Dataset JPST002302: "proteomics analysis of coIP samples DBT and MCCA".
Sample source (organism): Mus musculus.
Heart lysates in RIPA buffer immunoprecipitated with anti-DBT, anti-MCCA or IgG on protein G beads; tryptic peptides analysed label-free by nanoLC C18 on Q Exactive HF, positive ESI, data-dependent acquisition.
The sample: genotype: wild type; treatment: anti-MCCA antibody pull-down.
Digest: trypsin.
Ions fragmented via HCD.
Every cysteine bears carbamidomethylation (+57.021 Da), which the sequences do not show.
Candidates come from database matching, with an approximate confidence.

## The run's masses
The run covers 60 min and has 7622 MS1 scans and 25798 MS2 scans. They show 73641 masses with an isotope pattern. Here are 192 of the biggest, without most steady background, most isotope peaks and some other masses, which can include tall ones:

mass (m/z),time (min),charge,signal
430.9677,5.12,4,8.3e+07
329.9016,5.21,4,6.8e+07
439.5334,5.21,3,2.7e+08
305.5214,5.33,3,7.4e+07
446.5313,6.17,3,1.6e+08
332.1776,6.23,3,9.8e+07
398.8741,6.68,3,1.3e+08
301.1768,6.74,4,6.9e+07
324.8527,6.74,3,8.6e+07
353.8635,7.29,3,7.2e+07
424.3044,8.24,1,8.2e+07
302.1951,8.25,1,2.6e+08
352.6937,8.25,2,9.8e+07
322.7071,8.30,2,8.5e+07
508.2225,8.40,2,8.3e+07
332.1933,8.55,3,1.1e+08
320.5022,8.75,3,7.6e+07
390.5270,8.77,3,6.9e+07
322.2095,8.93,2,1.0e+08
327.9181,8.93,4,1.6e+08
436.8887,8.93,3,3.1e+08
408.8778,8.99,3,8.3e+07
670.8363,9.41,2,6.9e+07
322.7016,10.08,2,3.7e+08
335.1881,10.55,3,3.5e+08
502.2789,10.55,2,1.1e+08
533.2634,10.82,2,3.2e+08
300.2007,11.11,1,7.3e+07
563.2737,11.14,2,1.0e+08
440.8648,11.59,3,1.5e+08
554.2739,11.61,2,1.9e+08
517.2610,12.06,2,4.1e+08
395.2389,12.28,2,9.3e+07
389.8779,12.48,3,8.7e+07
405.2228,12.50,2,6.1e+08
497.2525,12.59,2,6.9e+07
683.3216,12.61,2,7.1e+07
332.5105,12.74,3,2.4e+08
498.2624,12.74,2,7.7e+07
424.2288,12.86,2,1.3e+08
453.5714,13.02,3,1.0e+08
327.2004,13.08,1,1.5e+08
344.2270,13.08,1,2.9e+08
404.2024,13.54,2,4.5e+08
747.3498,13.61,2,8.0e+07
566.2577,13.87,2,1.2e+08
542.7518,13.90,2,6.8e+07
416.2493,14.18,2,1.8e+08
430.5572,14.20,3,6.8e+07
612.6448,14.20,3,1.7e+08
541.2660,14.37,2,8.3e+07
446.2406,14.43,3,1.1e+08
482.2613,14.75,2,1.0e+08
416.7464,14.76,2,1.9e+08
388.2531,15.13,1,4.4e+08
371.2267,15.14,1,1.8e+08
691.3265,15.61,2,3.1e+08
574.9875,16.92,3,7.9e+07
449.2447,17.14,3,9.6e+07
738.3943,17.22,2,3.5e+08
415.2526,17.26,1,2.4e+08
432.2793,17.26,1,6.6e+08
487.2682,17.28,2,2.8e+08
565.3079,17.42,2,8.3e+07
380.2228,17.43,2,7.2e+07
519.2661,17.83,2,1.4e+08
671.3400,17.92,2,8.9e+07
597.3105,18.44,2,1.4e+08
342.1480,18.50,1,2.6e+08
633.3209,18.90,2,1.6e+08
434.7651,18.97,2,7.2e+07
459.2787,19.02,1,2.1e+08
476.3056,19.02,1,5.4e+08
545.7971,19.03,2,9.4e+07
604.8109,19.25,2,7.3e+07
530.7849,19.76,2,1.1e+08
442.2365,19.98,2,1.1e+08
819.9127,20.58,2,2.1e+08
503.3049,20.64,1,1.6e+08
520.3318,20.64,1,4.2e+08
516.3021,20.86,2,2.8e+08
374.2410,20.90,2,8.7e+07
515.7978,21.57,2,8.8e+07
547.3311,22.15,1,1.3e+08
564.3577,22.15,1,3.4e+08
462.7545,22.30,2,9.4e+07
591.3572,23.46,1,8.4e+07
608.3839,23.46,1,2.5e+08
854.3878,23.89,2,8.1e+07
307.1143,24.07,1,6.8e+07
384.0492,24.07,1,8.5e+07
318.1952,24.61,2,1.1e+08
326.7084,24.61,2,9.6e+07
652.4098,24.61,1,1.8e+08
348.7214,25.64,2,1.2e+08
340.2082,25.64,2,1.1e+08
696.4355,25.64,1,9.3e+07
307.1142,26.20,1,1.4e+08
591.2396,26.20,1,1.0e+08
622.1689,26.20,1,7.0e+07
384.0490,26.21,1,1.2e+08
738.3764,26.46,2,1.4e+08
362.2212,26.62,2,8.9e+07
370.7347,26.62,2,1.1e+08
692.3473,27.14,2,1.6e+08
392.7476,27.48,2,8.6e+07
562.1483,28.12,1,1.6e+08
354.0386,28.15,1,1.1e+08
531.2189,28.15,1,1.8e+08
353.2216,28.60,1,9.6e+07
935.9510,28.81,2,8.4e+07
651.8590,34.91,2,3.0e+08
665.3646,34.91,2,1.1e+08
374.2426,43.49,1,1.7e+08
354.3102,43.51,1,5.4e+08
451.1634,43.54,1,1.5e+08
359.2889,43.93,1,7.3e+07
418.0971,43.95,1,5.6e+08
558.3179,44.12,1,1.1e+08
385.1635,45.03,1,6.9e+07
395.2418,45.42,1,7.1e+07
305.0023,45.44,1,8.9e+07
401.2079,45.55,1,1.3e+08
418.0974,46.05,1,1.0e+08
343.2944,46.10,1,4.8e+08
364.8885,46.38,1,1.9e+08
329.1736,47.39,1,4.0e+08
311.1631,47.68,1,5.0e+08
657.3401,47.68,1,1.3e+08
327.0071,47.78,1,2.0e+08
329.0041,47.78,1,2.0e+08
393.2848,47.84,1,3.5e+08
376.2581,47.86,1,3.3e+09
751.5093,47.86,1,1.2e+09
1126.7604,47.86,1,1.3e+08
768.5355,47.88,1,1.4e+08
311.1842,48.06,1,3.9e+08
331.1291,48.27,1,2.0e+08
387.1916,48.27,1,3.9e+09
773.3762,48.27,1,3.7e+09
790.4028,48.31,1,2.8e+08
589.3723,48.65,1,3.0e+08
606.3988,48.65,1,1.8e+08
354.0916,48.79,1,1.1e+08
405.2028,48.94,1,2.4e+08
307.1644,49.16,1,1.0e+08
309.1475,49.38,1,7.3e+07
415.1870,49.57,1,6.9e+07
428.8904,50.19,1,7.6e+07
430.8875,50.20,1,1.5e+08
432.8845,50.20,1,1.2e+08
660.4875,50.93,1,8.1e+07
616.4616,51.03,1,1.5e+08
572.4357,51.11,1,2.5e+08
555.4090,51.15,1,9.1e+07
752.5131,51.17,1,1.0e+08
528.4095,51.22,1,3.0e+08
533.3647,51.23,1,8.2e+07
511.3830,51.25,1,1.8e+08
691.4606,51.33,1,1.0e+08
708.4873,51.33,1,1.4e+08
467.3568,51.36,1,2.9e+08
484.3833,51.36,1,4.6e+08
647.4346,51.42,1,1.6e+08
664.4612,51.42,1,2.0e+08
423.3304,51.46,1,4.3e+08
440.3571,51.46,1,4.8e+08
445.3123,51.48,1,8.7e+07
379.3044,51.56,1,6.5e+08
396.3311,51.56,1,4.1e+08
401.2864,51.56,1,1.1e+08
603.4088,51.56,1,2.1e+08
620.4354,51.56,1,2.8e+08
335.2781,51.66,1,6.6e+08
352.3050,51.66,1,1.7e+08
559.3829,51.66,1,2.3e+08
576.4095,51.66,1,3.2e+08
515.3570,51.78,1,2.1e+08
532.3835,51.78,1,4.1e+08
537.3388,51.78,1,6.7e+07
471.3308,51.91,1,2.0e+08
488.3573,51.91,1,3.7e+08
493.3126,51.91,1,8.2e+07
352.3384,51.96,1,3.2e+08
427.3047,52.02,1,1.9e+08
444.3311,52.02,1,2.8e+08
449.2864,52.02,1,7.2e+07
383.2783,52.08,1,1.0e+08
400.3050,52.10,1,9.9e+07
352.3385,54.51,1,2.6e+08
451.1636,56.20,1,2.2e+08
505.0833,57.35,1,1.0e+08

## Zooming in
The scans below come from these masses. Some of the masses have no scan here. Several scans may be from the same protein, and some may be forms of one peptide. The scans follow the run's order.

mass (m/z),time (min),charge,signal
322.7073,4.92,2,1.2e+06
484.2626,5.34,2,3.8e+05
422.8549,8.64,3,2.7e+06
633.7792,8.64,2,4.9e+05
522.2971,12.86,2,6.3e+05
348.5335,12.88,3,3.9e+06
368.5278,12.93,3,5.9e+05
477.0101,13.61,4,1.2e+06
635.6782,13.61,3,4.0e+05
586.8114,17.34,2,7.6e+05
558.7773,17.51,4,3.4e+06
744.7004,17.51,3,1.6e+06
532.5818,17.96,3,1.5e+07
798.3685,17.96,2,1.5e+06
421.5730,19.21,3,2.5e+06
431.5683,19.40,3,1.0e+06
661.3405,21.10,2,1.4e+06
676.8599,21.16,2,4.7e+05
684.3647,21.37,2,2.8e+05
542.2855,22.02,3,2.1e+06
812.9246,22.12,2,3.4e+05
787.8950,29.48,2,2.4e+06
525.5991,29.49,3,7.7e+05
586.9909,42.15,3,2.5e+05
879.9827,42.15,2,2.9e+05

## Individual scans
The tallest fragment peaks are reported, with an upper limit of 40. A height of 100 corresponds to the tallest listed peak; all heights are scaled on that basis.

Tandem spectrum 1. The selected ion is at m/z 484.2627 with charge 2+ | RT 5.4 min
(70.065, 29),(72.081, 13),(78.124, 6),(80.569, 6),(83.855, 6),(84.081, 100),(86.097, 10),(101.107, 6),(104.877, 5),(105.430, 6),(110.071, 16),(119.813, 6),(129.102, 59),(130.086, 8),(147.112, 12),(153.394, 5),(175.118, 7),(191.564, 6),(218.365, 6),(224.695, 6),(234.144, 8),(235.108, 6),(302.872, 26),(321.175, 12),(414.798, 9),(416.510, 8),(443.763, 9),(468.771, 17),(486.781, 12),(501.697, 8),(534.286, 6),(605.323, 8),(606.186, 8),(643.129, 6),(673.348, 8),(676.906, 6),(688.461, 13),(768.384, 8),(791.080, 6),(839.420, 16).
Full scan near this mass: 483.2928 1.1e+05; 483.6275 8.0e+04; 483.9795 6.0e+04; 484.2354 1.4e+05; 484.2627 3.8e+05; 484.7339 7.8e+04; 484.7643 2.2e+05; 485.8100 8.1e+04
Best match: KAYANVSSK (99%)
Source protein: Titin (Ttn, A2ASS6)
What each peak is: 84.081 [immonium K-NH3]; 129.102 [y1-H2O]; 839.420 [y8]; 72.081 [immonium V]; 321.175 [y3]; 147.112 [y1]; 234.144 [y2]; 768.384 [y7]; 130.086 [y1-NH3]; 605.323 [y6]; 534.286 [y5]; 101.107 [a1]

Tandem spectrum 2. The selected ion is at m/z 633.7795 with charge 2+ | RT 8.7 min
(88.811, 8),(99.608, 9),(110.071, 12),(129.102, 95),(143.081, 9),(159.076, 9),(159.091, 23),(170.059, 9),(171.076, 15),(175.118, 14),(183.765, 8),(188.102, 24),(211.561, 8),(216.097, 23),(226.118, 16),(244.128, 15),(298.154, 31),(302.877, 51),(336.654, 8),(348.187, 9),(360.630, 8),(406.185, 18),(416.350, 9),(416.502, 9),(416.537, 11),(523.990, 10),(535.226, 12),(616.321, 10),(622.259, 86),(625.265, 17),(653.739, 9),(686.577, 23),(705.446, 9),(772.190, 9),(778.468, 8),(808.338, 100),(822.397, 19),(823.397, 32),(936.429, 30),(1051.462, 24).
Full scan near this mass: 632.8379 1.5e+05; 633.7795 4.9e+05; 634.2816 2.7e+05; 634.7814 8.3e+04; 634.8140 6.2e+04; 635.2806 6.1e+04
Best match: NTDKWSECAR (99%)
Source protein: Titin (Ttn, A2ASS6)
What each peak is: 808.338 [y6]; 622.259 [y5]; 936.429 [y7]; 188.102 [a2]; 1051.462 [y8]; 159.091 [immonium W]; 216.097 [b2]; 406.185 [y3]; 625.265 [prec-NH3^2+]; 244.128 [DK internal]; 175.118 [y1]; 535.226 [y4]

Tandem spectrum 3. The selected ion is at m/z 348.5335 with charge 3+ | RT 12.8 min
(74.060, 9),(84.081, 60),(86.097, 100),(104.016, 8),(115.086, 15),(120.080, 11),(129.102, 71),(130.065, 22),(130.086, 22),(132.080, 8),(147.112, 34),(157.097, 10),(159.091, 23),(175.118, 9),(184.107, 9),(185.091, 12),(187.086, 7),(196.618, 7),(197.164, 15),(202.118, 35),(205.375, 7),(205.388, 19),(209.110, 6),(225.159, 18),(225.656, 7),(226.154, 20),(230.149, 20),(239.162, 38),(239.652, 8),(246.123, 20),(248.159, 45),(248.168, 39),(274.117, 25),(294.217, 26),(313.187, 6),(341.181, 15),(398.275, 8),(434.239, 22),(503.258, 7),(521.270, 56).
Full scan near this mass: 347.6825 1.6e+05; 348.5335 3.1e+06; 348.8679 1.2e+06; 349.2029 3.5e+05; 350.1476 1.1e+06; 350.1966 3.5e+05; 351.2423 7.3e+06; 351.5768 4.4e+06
Best match: PKPSISWTK (99%)
Source protein: Titin (Ttn, A2ASS6)
What each peak is: 86.097 [immonium L/I]; 129.102 [y1-H2O]; 84.081 [immonium K-NH3]; 521.270 [y4]; 248.159 [y2]; 147.112 [y1]; 274.117 [SW internal]; 159.091 [immonium W]; 434.239 [y3]; 130.086 [y1-NH3]; 246.123 [SW-CO internal]; 226.154 [b2]; 230.149 [y2-H2O]; 185.091 [PS internal]; 157.097 [PS-CO internal]; 74.060 [y1^2+]; 503.258 [y4-H2O]; 196.618 [b4-H2O^2+]; 209.110 [y3-NH3^2+]; 313.187 [KPS internal]

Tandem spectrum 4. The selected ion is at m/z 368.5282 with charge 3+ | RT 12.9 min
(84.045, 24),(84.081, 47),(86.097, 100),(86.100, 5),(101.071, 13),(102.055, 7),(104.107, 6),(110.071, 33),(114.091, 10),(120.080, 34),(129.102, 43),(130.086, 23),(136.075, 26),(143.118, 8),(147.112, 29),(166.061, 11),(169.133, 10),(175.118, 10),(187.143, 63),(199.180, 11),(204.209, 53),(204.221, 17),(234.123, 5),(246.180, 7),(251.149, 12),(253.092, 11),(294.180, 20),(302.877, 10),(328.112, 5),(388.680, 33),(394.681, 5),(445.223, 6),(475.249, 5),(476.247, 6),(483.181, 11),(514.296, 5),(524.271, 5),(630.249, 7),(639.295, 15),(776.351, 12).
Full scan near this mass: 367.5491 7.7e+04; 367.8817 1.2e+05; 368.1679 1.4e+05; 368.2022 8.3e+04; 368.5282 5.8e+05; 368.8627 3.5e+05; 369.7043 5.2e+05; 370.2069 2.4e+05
Best match: TIIHDTQ[Deamidated]FK (98%)
Source protein: Titin (Ttn, A2ASS6)
What each peak is: 86.097 [immonium L/I]; 187.143 [a2]; 84.081 [immonium K-NH3]; 129.102 [y1-H2O]; 120.080 [immonium F]; 388.680 [y6^2+]; 110.071 [immonium H]; 147.112 [y1]; 130.086 [y1-NH3]; 294.180 [y2]; 639.295 [y5]; 251.149 [IH internal]; 776.351 [y6]; 483.181 [HDTQ[Deamidated] internal]; 253.092 [HD internal]; 445.223 [y7^2+]; 524.271 [y4]

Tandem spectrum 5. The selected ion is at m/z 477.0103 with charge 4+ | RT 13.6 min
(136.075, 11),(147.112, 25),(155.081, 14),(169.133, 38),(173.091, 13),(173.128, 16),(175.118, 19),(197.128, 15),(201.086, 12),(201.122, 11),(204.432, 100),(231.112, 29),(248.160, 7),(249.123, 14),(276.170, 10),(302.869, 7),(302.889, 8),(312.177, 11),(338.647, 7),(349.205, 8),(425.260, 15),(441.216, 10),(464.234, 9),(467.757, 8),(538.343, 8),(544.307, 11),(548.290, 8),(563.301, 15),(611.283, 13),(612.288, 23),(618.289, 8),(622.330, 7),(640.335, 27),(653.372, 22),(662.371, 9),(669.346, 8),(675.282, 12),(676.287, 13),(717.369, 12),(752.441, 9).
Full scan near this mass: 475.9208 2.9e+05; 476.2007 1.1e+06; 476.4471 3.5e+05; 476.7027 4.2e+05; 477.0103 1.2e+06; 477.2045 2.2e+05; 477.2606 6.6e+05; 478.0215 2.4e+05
Best match: PVFKPGPPTNAHVVDTTK (99%)
Source protein: Titin (Ttn, A2ASS6)
What each peak is: 169.133 [a2]; 640.335 [y12^2+]; 147.112 [y1]; 563.301 [y5]; 197.128 [b2]; 717.369 [y14^2+]; 276.170 [b5-H2O^2+]; 662.371 [y6]; 464.234 [y4]; 349.205 [y3]; 622.330 [b12^2+]; 248.160 [y2]

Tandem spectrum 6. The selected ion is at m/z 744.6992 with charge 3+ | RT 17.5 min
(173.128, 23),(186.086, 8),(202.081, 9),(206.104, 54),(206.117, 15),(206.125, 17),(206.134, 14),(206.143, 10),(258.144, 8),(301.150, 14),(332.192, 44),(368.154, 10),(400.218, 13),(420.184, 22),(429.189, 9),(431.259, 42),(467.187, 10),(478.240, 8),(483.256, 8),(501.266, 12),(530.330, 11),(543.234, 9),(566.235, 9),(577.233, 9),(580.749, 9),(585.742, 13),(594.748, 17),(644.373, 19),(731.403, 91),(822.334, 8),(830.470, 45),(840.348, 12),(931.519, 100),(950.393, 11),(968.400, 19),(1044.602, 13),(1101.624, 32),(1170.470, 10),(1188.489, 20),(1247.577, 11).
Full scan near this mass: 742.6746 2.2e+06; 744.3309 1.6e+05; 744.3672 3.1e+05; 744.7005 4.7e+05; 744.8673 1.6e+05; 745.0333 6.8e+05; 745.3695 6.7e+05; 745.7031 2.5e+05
Best match: ETHKDDGGQYGITVSNVVGQK (99%)
Source protein: Titin (Ttn, A2ASS6)
What each peak is: 931.519 [y9]; 731.403 [y7]; 830.470 [y8]; 332.192 [y3]; 431.259 [y4]; 1101.624 [y11]; 1188.489 [b11]; 644.373 [y6]; 968.400 [b9]; 594.748 [b11^2+]; 301.150 [VSN internal]; 1044.602 [y10]; 585.742 [b11-H2O^2+]; 400.218 [VSNV internal]; 840.348 [b8]; 950.393 [b9-H2O]; 530.330 [y5]; 1170.470 [b11-H2O]; 368.154 [b3]; 566.235 [b10^2+]; 202.081 [SN internal]; 186.086 [GQ internal]; 822.334 [b8-H2O]; 258.144 [y2-NH3]; 478.240 [b4-H2O]

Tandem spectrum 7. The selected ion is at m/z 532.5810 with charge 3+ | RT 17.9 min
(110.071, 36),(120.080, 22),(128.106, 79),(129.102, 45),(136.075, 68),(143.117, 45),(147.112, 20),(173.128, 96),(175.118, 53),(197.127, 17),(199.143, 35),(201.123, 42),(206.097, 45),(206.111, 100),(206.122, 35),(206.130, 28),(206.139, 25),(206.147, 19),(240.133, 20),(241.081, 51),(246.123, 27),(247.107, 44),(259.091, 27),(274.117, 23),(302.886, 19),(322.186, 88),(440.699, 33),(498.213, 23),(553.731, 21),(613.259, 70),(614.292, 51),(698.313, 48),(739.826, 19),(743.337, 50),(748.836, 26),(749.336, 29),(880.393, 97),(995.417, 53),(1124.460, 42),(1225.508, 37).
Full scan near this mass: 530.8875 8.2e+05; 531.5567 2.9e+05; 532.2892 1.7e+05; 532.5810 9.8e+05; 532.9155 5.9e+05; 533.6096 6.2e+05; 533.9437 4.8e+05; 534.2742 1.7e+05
Best match: VTGLTEDHEYEFR (99%)
Source protein: Titin (Ttn, A2ASS6)
What each peak is: 880.393 [y6]; 173.128 [a2]; 322.186 [y2]; 613.259 [y9^2+]; 136.075 [immonium Y]; 995.417 [y7]; 175.118 [y1]; 614.292 [y4]; 743.337 [y5]; 698.313 [y11^2+]; 201.123 [b2]; 1124.460 [y8]; 1225.508 [y9]; 110.071 [immonium H]; 440.699 [y6^2+]; 749.336 [y12^2+ isotope]; 748.836 [y12^2+]; 498.213 [y7^2+]; 120.080 [immonium F]; 553.731 [y8-H2O^2+]; 240.133 [b3-H2O]; 739.826 [y12-H2O^2+]

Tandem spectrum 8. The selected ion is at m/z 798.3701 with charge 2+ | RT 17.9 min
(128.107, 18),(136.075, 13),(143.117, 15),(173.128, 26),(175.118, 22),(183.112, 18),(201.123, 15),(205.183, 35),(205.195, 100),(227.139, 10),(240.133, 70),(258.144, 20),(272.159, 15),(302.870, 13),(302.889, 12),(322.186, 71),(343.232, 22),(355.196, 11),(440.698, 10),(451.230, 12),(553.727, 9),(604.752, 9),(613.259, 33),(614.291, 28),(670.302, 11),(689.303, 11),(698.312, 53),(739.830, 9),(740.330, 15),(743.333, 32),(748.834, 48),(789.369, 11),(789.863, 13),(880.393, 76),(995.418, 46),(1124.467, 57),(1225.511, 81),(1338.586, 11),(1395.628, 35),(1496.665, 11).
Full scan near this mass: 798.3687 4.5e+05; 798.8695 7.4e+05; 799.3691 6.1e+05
The same neutral mass as scan 7, in a different charge state and at about the same time. Shared peaks include scan 7's y6, y6^2+, y7, y8, y9, y9^2+, y11^2+ and y12^2+.
Best match: VTGLTEDHEYEFR (99%)
Source protein: Titin (Ttn, A2ASS6)
What each peak is: 1225.511 [y9]; 880.393 [y6]; 322.186 [y2]; 240.133 [b3-H2O]; 1124.467 [y8]; 698.312 [y11^2+]; 748.834 [y12^2+]; 995.418 [y7]; 613.259 [y9^2+]; 743.333 [y5]; 614.291 [y4]; 173.128 [a2]; 175.118 [y1]; 258.144 [b3]; 183.112 [b2-H2O]; 272.159 [TGL internal]; 740.330 [y12-H2O^2+ isotope]; 201.123 [b2]; 136.075 [immonium Y]; 789.863 [prec-NH3^2+]; 451.230 [y3]; 1338.586 [y10]; 689.303 [y11-H2O^2+]; 1496.665 [y12]; 789.369 [prec-H2O^2+]; 440.698 [y6^2+]; 553.727 [y8-H2O^2+]; 739.830 [y12-H2O^2+]

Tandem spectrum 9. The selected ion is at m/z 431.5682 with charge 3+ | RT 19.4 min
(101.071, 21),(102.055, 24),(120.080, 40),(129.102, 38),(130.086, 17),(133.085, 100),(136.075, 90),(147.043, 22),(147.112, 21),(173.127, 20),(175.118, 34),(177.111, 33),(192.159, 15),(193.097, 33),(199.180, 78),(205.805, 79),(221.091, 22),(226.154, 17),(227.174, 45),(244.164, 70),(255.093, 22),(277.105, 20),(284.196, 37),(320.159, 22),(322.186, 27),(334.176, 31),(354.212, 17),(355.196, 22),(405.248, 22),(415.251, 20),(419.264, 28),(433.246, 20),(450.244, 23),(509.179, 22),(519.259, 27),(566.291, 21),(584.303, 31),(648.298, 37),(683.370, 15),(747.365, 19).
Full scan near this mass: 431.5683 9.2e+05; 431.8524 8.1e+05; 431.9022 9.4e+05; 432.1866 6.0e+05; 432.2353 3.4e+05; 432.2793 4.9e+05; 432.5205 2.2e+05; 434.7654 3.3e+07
Best match: ILGYVVEM[Oxidation]QPK (99%)
Source protein: Titin (Ttn, A2ASS6)
What each peak is: 136.075 [immonium Y]; 199.180 [a2]; 244.164 [y2]; 227.174 [b2]; 129.102 [y1-H2O]; 284.196 [b3]; 648.298 [y5]; 584.303 [y5-CH4SO]; 334.176 [LGY internal]; 519.259 [y4]; 102.055 [immonium E]; 355.196 [y3-NH3]; 320.159 [GYV internal]; 147.112 [y1]; 101.071 [immonium Q]; 747.365 [y6]; 354.212 [y3-H2O]; 130.086 [y1-NH3]; 226.154 [y2-H2O]; 683.370 [y6-CH4SO]

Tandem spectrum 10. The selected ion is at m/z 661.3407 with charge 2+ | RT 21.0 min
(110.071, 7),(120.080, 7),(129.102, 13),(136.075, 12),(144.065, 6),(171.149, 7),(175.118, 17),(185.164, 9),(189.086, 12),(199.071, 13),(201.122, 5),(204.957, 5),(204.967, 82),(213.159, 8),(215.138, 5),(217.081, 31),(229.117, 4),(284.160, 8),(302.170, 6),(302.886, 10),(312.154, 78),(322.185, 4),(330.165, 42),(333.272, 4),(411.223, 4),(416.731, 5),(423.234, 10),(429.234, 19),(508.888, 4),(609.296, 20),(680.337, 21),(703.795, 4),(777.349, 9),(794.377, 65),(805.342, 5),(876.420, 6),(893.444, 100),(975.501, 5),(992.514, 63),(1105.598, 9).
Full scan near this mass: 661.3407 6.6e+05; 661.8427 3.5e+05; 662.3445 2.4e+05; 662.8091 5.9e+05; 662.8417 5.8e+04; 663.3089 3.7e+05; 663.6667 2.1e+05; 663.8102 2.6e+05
Best match: DTIVVNAGETFR (99%)
Source protein: Titin (Ttn, A2ASS6)
What each peak is: 893.444 [y8]; 312.154 [b3-H2O]; 794.377 [y7]; 992.514 [y9]; 330.165 [b3]; 217.081 [b2]; 680.337 [y6]; 609.296 [y5]; 429.234 [b4]; 175.118 [y1]; 199.071 [b2-H2O]; 189.086 [a2]; 423.234 [y3]; 777.349 [y7-NH3]; 185.164 [IV-CO internal]; 1105.598 [y10]; 213.159 [IV internal]; 120.080 [immonium F]; 876.420 [y8-NH3]; 302.170 [a3]; 215.138 [TI internal]; 322.185 [y2]; 411.223 [b4-H2O]

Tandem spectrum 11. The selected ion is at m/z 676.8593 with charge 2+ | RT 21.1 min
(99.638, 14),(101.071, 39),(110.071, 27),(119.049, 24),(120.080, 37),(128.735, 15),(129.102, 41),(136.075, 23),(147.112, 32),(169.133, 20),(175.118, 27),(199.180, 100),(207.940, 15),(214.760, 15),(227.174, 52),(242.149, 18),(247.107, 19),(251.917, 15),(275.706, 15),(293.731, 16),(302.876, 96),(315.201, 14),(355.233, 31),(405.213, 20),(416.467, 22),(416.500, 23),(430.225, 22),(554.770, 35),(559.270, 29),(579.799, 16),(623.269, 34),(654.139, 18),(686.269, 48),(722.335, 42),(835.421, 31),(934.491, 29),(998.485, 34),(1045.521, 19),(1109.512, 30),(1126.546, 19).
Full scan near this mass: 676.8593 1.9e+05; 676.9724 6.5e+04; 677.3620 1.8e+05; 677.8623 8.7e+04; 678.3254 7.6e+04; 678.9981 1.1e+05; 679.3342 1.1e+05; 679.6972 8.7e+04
Best match: IIQYIVEM[Oxidation]Q[Deamidated]AK (95%)
Source protein: Titin (Ttn, A2ASS6)
What each peak is: 199.180 [a2]; 227.174 [b2]; 722.335 [y6]; 129.102 [y1-H2O]; 101.071 [immonium Q]; 554.770 [y9-H2O^2+]; 623.269 [y5]; 998.485 [y8]; 147.112 [y1]; 355.233 [b3]; 835.421 [y7]; 1109.512 [y9-NH3]; 934.491 [y8-CH4SO]; 559.270 [y5-CH4SO]; 136.075 [immonium Y]; 430.225 [y4-CH4SO]; 405.213 [IQY internal]; 1126.546 [y9]

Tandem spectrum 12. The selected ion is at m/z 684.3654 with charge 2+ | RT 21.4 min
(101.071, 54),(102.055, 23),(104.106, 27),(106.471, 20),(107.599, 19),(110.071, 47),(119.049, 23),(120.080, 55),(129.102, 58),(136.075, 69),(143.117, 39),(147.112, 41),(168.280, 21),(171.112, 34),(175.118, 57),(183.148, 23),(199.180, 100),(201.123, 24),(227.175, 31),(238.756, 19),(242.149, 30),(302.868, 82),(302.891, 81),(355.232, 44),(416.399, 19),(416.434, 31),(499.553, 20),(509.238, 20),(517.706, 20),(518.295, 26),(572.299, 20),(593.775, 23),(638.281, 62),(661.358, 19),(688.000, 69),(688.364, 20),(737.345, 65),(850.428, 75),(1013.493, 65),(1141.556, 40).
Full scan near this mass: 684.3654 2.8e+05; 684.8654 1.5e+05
Relative to scan 11, the neutral mass is about 15.01 Da heavier. Shared peaks include scan 11's b2, b3 and y1. Shifted by that mass: that scan's y5 to 638.281, y6 to 737.345, y7 to 850.428, y8 to 1013.493, y9 to 1141.556.
Best match: IIQYIVEM[Dioxidation]QAK (90%)
Source protein: Titin (Ttn, A2ASS6)
What each peak is: 199.180 [a2]; 850.428 [y7]; 136.075 [immonium Y]; 1013.493 [y8]; 737.345 [y6]; 638.281 [y5]; 129.102 [y1-H2O]; 101.071 [immonium Q]; 355.232 [b3]; 147.112 [y1]; 1141.556 [y9]; 227.175 [b2]; 242.149 [IQ internal]; 518.295 [b4]; 201.123 [y2-NH3]; 102.055 [immonium E]; 509.238 [y4]

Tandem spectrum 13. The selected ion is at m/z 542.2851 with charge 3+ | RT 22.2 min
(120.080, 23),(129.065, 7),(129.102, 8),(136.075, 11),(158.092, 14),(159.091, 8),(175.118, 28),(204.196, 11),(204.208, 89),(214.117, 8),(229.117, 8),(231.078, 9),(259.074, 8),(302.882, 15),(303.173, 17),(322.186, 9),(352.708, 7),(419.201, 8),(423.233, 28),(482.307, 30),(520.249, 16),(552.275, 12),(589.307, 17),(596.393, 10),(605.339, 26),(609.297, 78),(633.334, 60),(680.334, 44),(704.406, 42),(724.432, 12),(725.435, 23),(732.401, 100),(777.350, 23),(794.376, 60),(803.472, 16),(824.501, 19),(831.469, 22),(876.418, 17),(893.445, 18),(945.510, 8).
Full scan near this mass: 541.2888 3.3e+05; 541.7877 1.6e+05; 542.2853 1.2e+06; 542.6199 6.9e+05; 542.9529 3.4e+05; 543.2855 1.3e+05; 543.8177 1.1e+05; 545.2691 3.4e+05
Compared with scan 10, the neutral mass is about 303.17 Da heavier. Recurring here: scan 10's y1, y2, y3, y5, y6, y7 and y8. Shifted by that mass: scan 10's b2 to 520.249 (b4 here), b3 to 633.334 (b5 here), b4 to 732.401 (b6 here).
Best match: FRDTIVVNAGETFR (99%)
Source protein: Titin (Ttn, A2ASS6)
What each peak is: 732.401 [b6]; 609.297 [y5]; 633.334 [b5]; 794.376 [y7]; 680.334 [y6]; 704.406 [a6]; 175.118 [y1]; 423.233 [y3]; 605.339 [a5]; 120.080 [immonium F]; 777.350 [y7-NH3]; 831.469 [b7]; 893.445 [y8]; 876.418 [y8-NH3]; 520.249 [b4]; 803.472 [a7]; 158.092 [y1-NH3]; 552.275 [y4]; 322.186 [y2]; 945.510 [b8]; 419.201 [b3]; 214.117 [VN internal]; 129.065 [AG internal]

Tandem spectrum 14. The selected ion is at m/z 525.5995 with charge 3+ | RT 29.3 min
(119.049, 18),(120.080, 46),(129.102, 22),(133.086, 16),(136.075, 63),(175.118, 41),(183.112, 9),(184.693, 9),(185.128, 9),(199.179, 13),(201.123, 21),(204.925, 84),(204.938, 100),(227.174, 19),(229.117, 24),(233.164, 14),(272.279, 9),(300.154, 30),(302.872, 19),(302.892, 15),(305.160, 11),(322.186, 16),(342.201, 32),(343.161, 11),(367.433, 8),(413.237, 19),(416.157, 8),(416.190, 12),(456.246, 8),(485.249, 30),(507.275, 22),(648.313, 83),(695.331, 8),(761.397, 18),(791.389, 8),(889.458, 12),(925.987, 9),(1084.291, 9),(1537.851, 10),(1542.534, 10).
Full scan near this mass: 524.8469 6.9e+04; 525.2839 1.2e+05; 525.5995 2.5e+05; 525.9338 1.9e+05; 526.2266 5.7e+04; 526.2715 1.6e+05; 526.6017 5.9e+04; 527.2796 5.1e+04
Best match: VENLTEGAIYYFR (99%)
Source protein: Titin (Ttn, A2ASS6)
What each peak is: 648.313 [y4]; 136.075 [immonium Y]; 120.080 [immonium F]; 175.118 [y1]; 485.249 [y3]; 229.117 [b2]; 201.123 [a2]; 761.397 [y5]; 322.186 [y2]; 889.458 [y7]; 305.160 [y2-NH3]; 343.161 [b3]; 185.128 [AI internal]; 456.246 [b4]

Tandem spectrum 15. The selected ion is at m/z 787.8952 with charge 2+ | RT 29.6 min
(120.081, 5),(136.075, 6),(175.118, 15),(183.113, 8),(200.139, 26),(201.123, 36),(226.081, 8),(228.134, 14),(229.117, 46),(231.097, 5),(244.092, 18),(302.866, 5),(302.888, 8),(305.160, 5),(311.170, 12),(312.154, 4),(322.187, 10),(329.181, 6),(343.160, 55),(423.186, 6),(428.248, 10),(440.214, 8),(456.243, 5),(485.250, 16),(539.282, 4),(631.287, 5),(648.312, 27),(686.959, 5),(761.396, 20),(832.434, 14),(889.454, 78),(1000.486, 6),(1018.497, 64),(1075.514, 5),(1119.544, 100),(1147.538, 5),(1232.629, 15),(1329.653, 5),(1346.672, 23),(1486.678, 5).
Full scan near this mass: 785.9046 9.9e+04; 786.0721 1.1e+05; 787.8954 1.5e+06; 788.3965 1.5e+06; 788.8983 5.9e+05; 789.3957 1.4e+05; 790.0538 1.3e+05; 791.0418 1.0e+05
The same neutral mass as scan 14, in a different charge state and at about the same time. The peaks in common include scan 14's b3, b4, y1, y2, y3, y4, y5 and y7.
Best match: VENLTEGAIYYFR (99%)
Source protein: Titin (Ttn, A2ASS6)
What each peak is: 1119.544 [y9]; 889.454 [y7]; 1018.497 [y8]; 343.160 [b3]; 229.117 [b2]; 201.123 [a2]; 648.312 [y4]; 200.139 [NL-CO internal]; 1346.672 [y11]; 761.396 [y5]; 244.092 [EN internal]; 485.250 [y3]; 1232.629 [y10]; 175.118 [y1]; 228.134 [NL internal]; 832.434 [y6]; 311.170 [NLT-H2O internal]; 428.248 [a4]; 322.187 [y2]; 226.081 [EN-H2O internal]; 440.214 [IYY internal]; 1000.486 [y8-H2O]; 329.181 [NLT internal]; 136.075 [immonium Y]; 120.081 [immonium F]; 631.287 [y4-NH3]; 456.243 [b4]; 1329.653 [y11-NH3]; 231.097 [TE internal]; 305.160 [y2-NH3]; 539.282 [b5-H2O]

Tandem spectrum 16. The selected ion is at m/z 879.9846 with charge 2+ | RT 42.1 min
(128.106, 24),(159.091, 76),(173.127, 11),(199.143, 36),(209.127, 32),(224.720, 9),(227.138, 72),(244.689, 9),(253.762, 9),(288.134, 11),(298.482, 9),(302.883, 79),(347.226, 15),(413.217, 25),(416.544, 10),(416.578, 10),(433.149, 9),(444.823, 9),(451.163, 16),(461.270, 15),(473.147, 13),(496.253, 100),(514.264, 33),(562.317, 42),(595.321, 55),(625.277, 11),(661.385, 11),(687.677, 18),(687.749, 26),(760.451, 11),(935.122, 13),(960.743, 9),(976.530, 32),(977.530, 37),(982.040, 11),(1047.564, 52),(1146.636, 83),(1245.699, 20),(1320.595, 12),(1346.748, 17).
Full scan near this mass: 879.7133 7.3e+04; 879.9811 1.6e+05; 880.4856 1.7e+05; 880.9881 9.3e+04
Best match: [Acetyl]-LAWTVVASEVVTNSLK (85%)
Source protein: Titin (Ttn, A2ASS6)
What each peak is: 496.253 [b4-H2O]; 1146.636 [y11]; 159.091 [immonium W]; 227.138 [b2]; 595.321 [b5-H2O]; 1047.564 [y10]; 562.317 [y5]; 977.530 [y9 isotope]; 199.143 [a2]; 514.264 [b4]; 209.127 [b2-H2O]; 976.530 [y9]; 413.217 [b3]; 128.106 [a1]; 1245.699 [y12]; 1346.748 [y13]; 461.270 [y4]; 347.226 [y3]; 661.385 [y6]; 760.451 [y7]; 288.134 [WT internal]

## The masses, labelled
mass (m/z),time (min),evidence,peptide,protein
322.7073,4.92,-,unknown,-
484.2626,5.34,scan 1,KAYANVSSK,Ttn
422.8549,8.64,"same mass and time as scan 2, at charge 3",NTDKWSECAR,Ttn
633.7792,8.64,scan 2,NTDKWSECAR,Ttn
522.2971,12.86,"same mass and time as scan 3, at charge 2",PKPSISWTK,Ttn
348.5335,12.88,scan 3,PKPSISWTK,Ttn
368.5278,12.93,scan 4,TIIHDTQ[Deamidated]FK,Ttn
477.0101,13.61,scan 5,PVFKPGPPTNAHVVDTTK,Ttn
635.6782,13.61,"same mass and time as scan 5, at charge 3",PVFKPGPPTNAHVVDTTK,Ttn
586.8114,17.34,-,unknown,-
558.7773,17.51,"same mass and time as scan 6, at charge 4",ETHKDDGGQYGITVSNVVGQK,Ttn
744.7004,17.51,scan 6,ETHKDDGGQYGITVSNVVGQK,Ttn
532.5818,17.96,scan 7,VTGLTEDHEYEFR,Ttn
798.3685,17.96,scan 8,VTGLTEDHEYEFR,Ttn
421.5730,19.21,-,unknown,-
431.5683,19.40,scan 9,ILGYVVEM[Oxidation]QPK,Ttn
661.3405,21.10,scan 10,DTIVVNAGETFR,Ttn
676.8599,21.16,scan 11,IIQYIVEM[Oxidation]Q[Deamidated]AK,Ttn
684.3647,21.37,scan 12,IIQYIVEM[Dioxidation]QAK,Ttn
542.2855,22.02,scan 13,FRDTIVVNAGETFR,Ttn
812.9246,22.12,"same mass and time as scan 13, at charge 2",FRDTIVVNAGETFR,Ttn
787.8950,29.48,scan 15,VENLTEGAIYYFR,Ttn
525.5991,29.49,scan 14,VENLTEGAIYYFR,Ttn
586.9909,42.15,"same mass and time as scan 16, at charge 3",[Acetyl]-LAWTVVASEVVTNSLK,Ttn
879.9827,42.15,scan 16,[Acetyl]-LAWTVVASEVVTNSLK,Ttn

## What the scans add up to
- Scans 1, 2, 3, 4, 5, 6, 7, 8, 9, 10, 11, 12, 13, 14, 15 and 16: 13 peptides of Titin (Ttn, A2ASS6). These scans cover residues 24951-24971, 25046-25054, 25080-25100, 25264-25272, 25420-25433, 25553-25568, 25669-25681, 25705-25722, 25949-25957, 25965-25977 and 26033-26043 of its 35213 residues.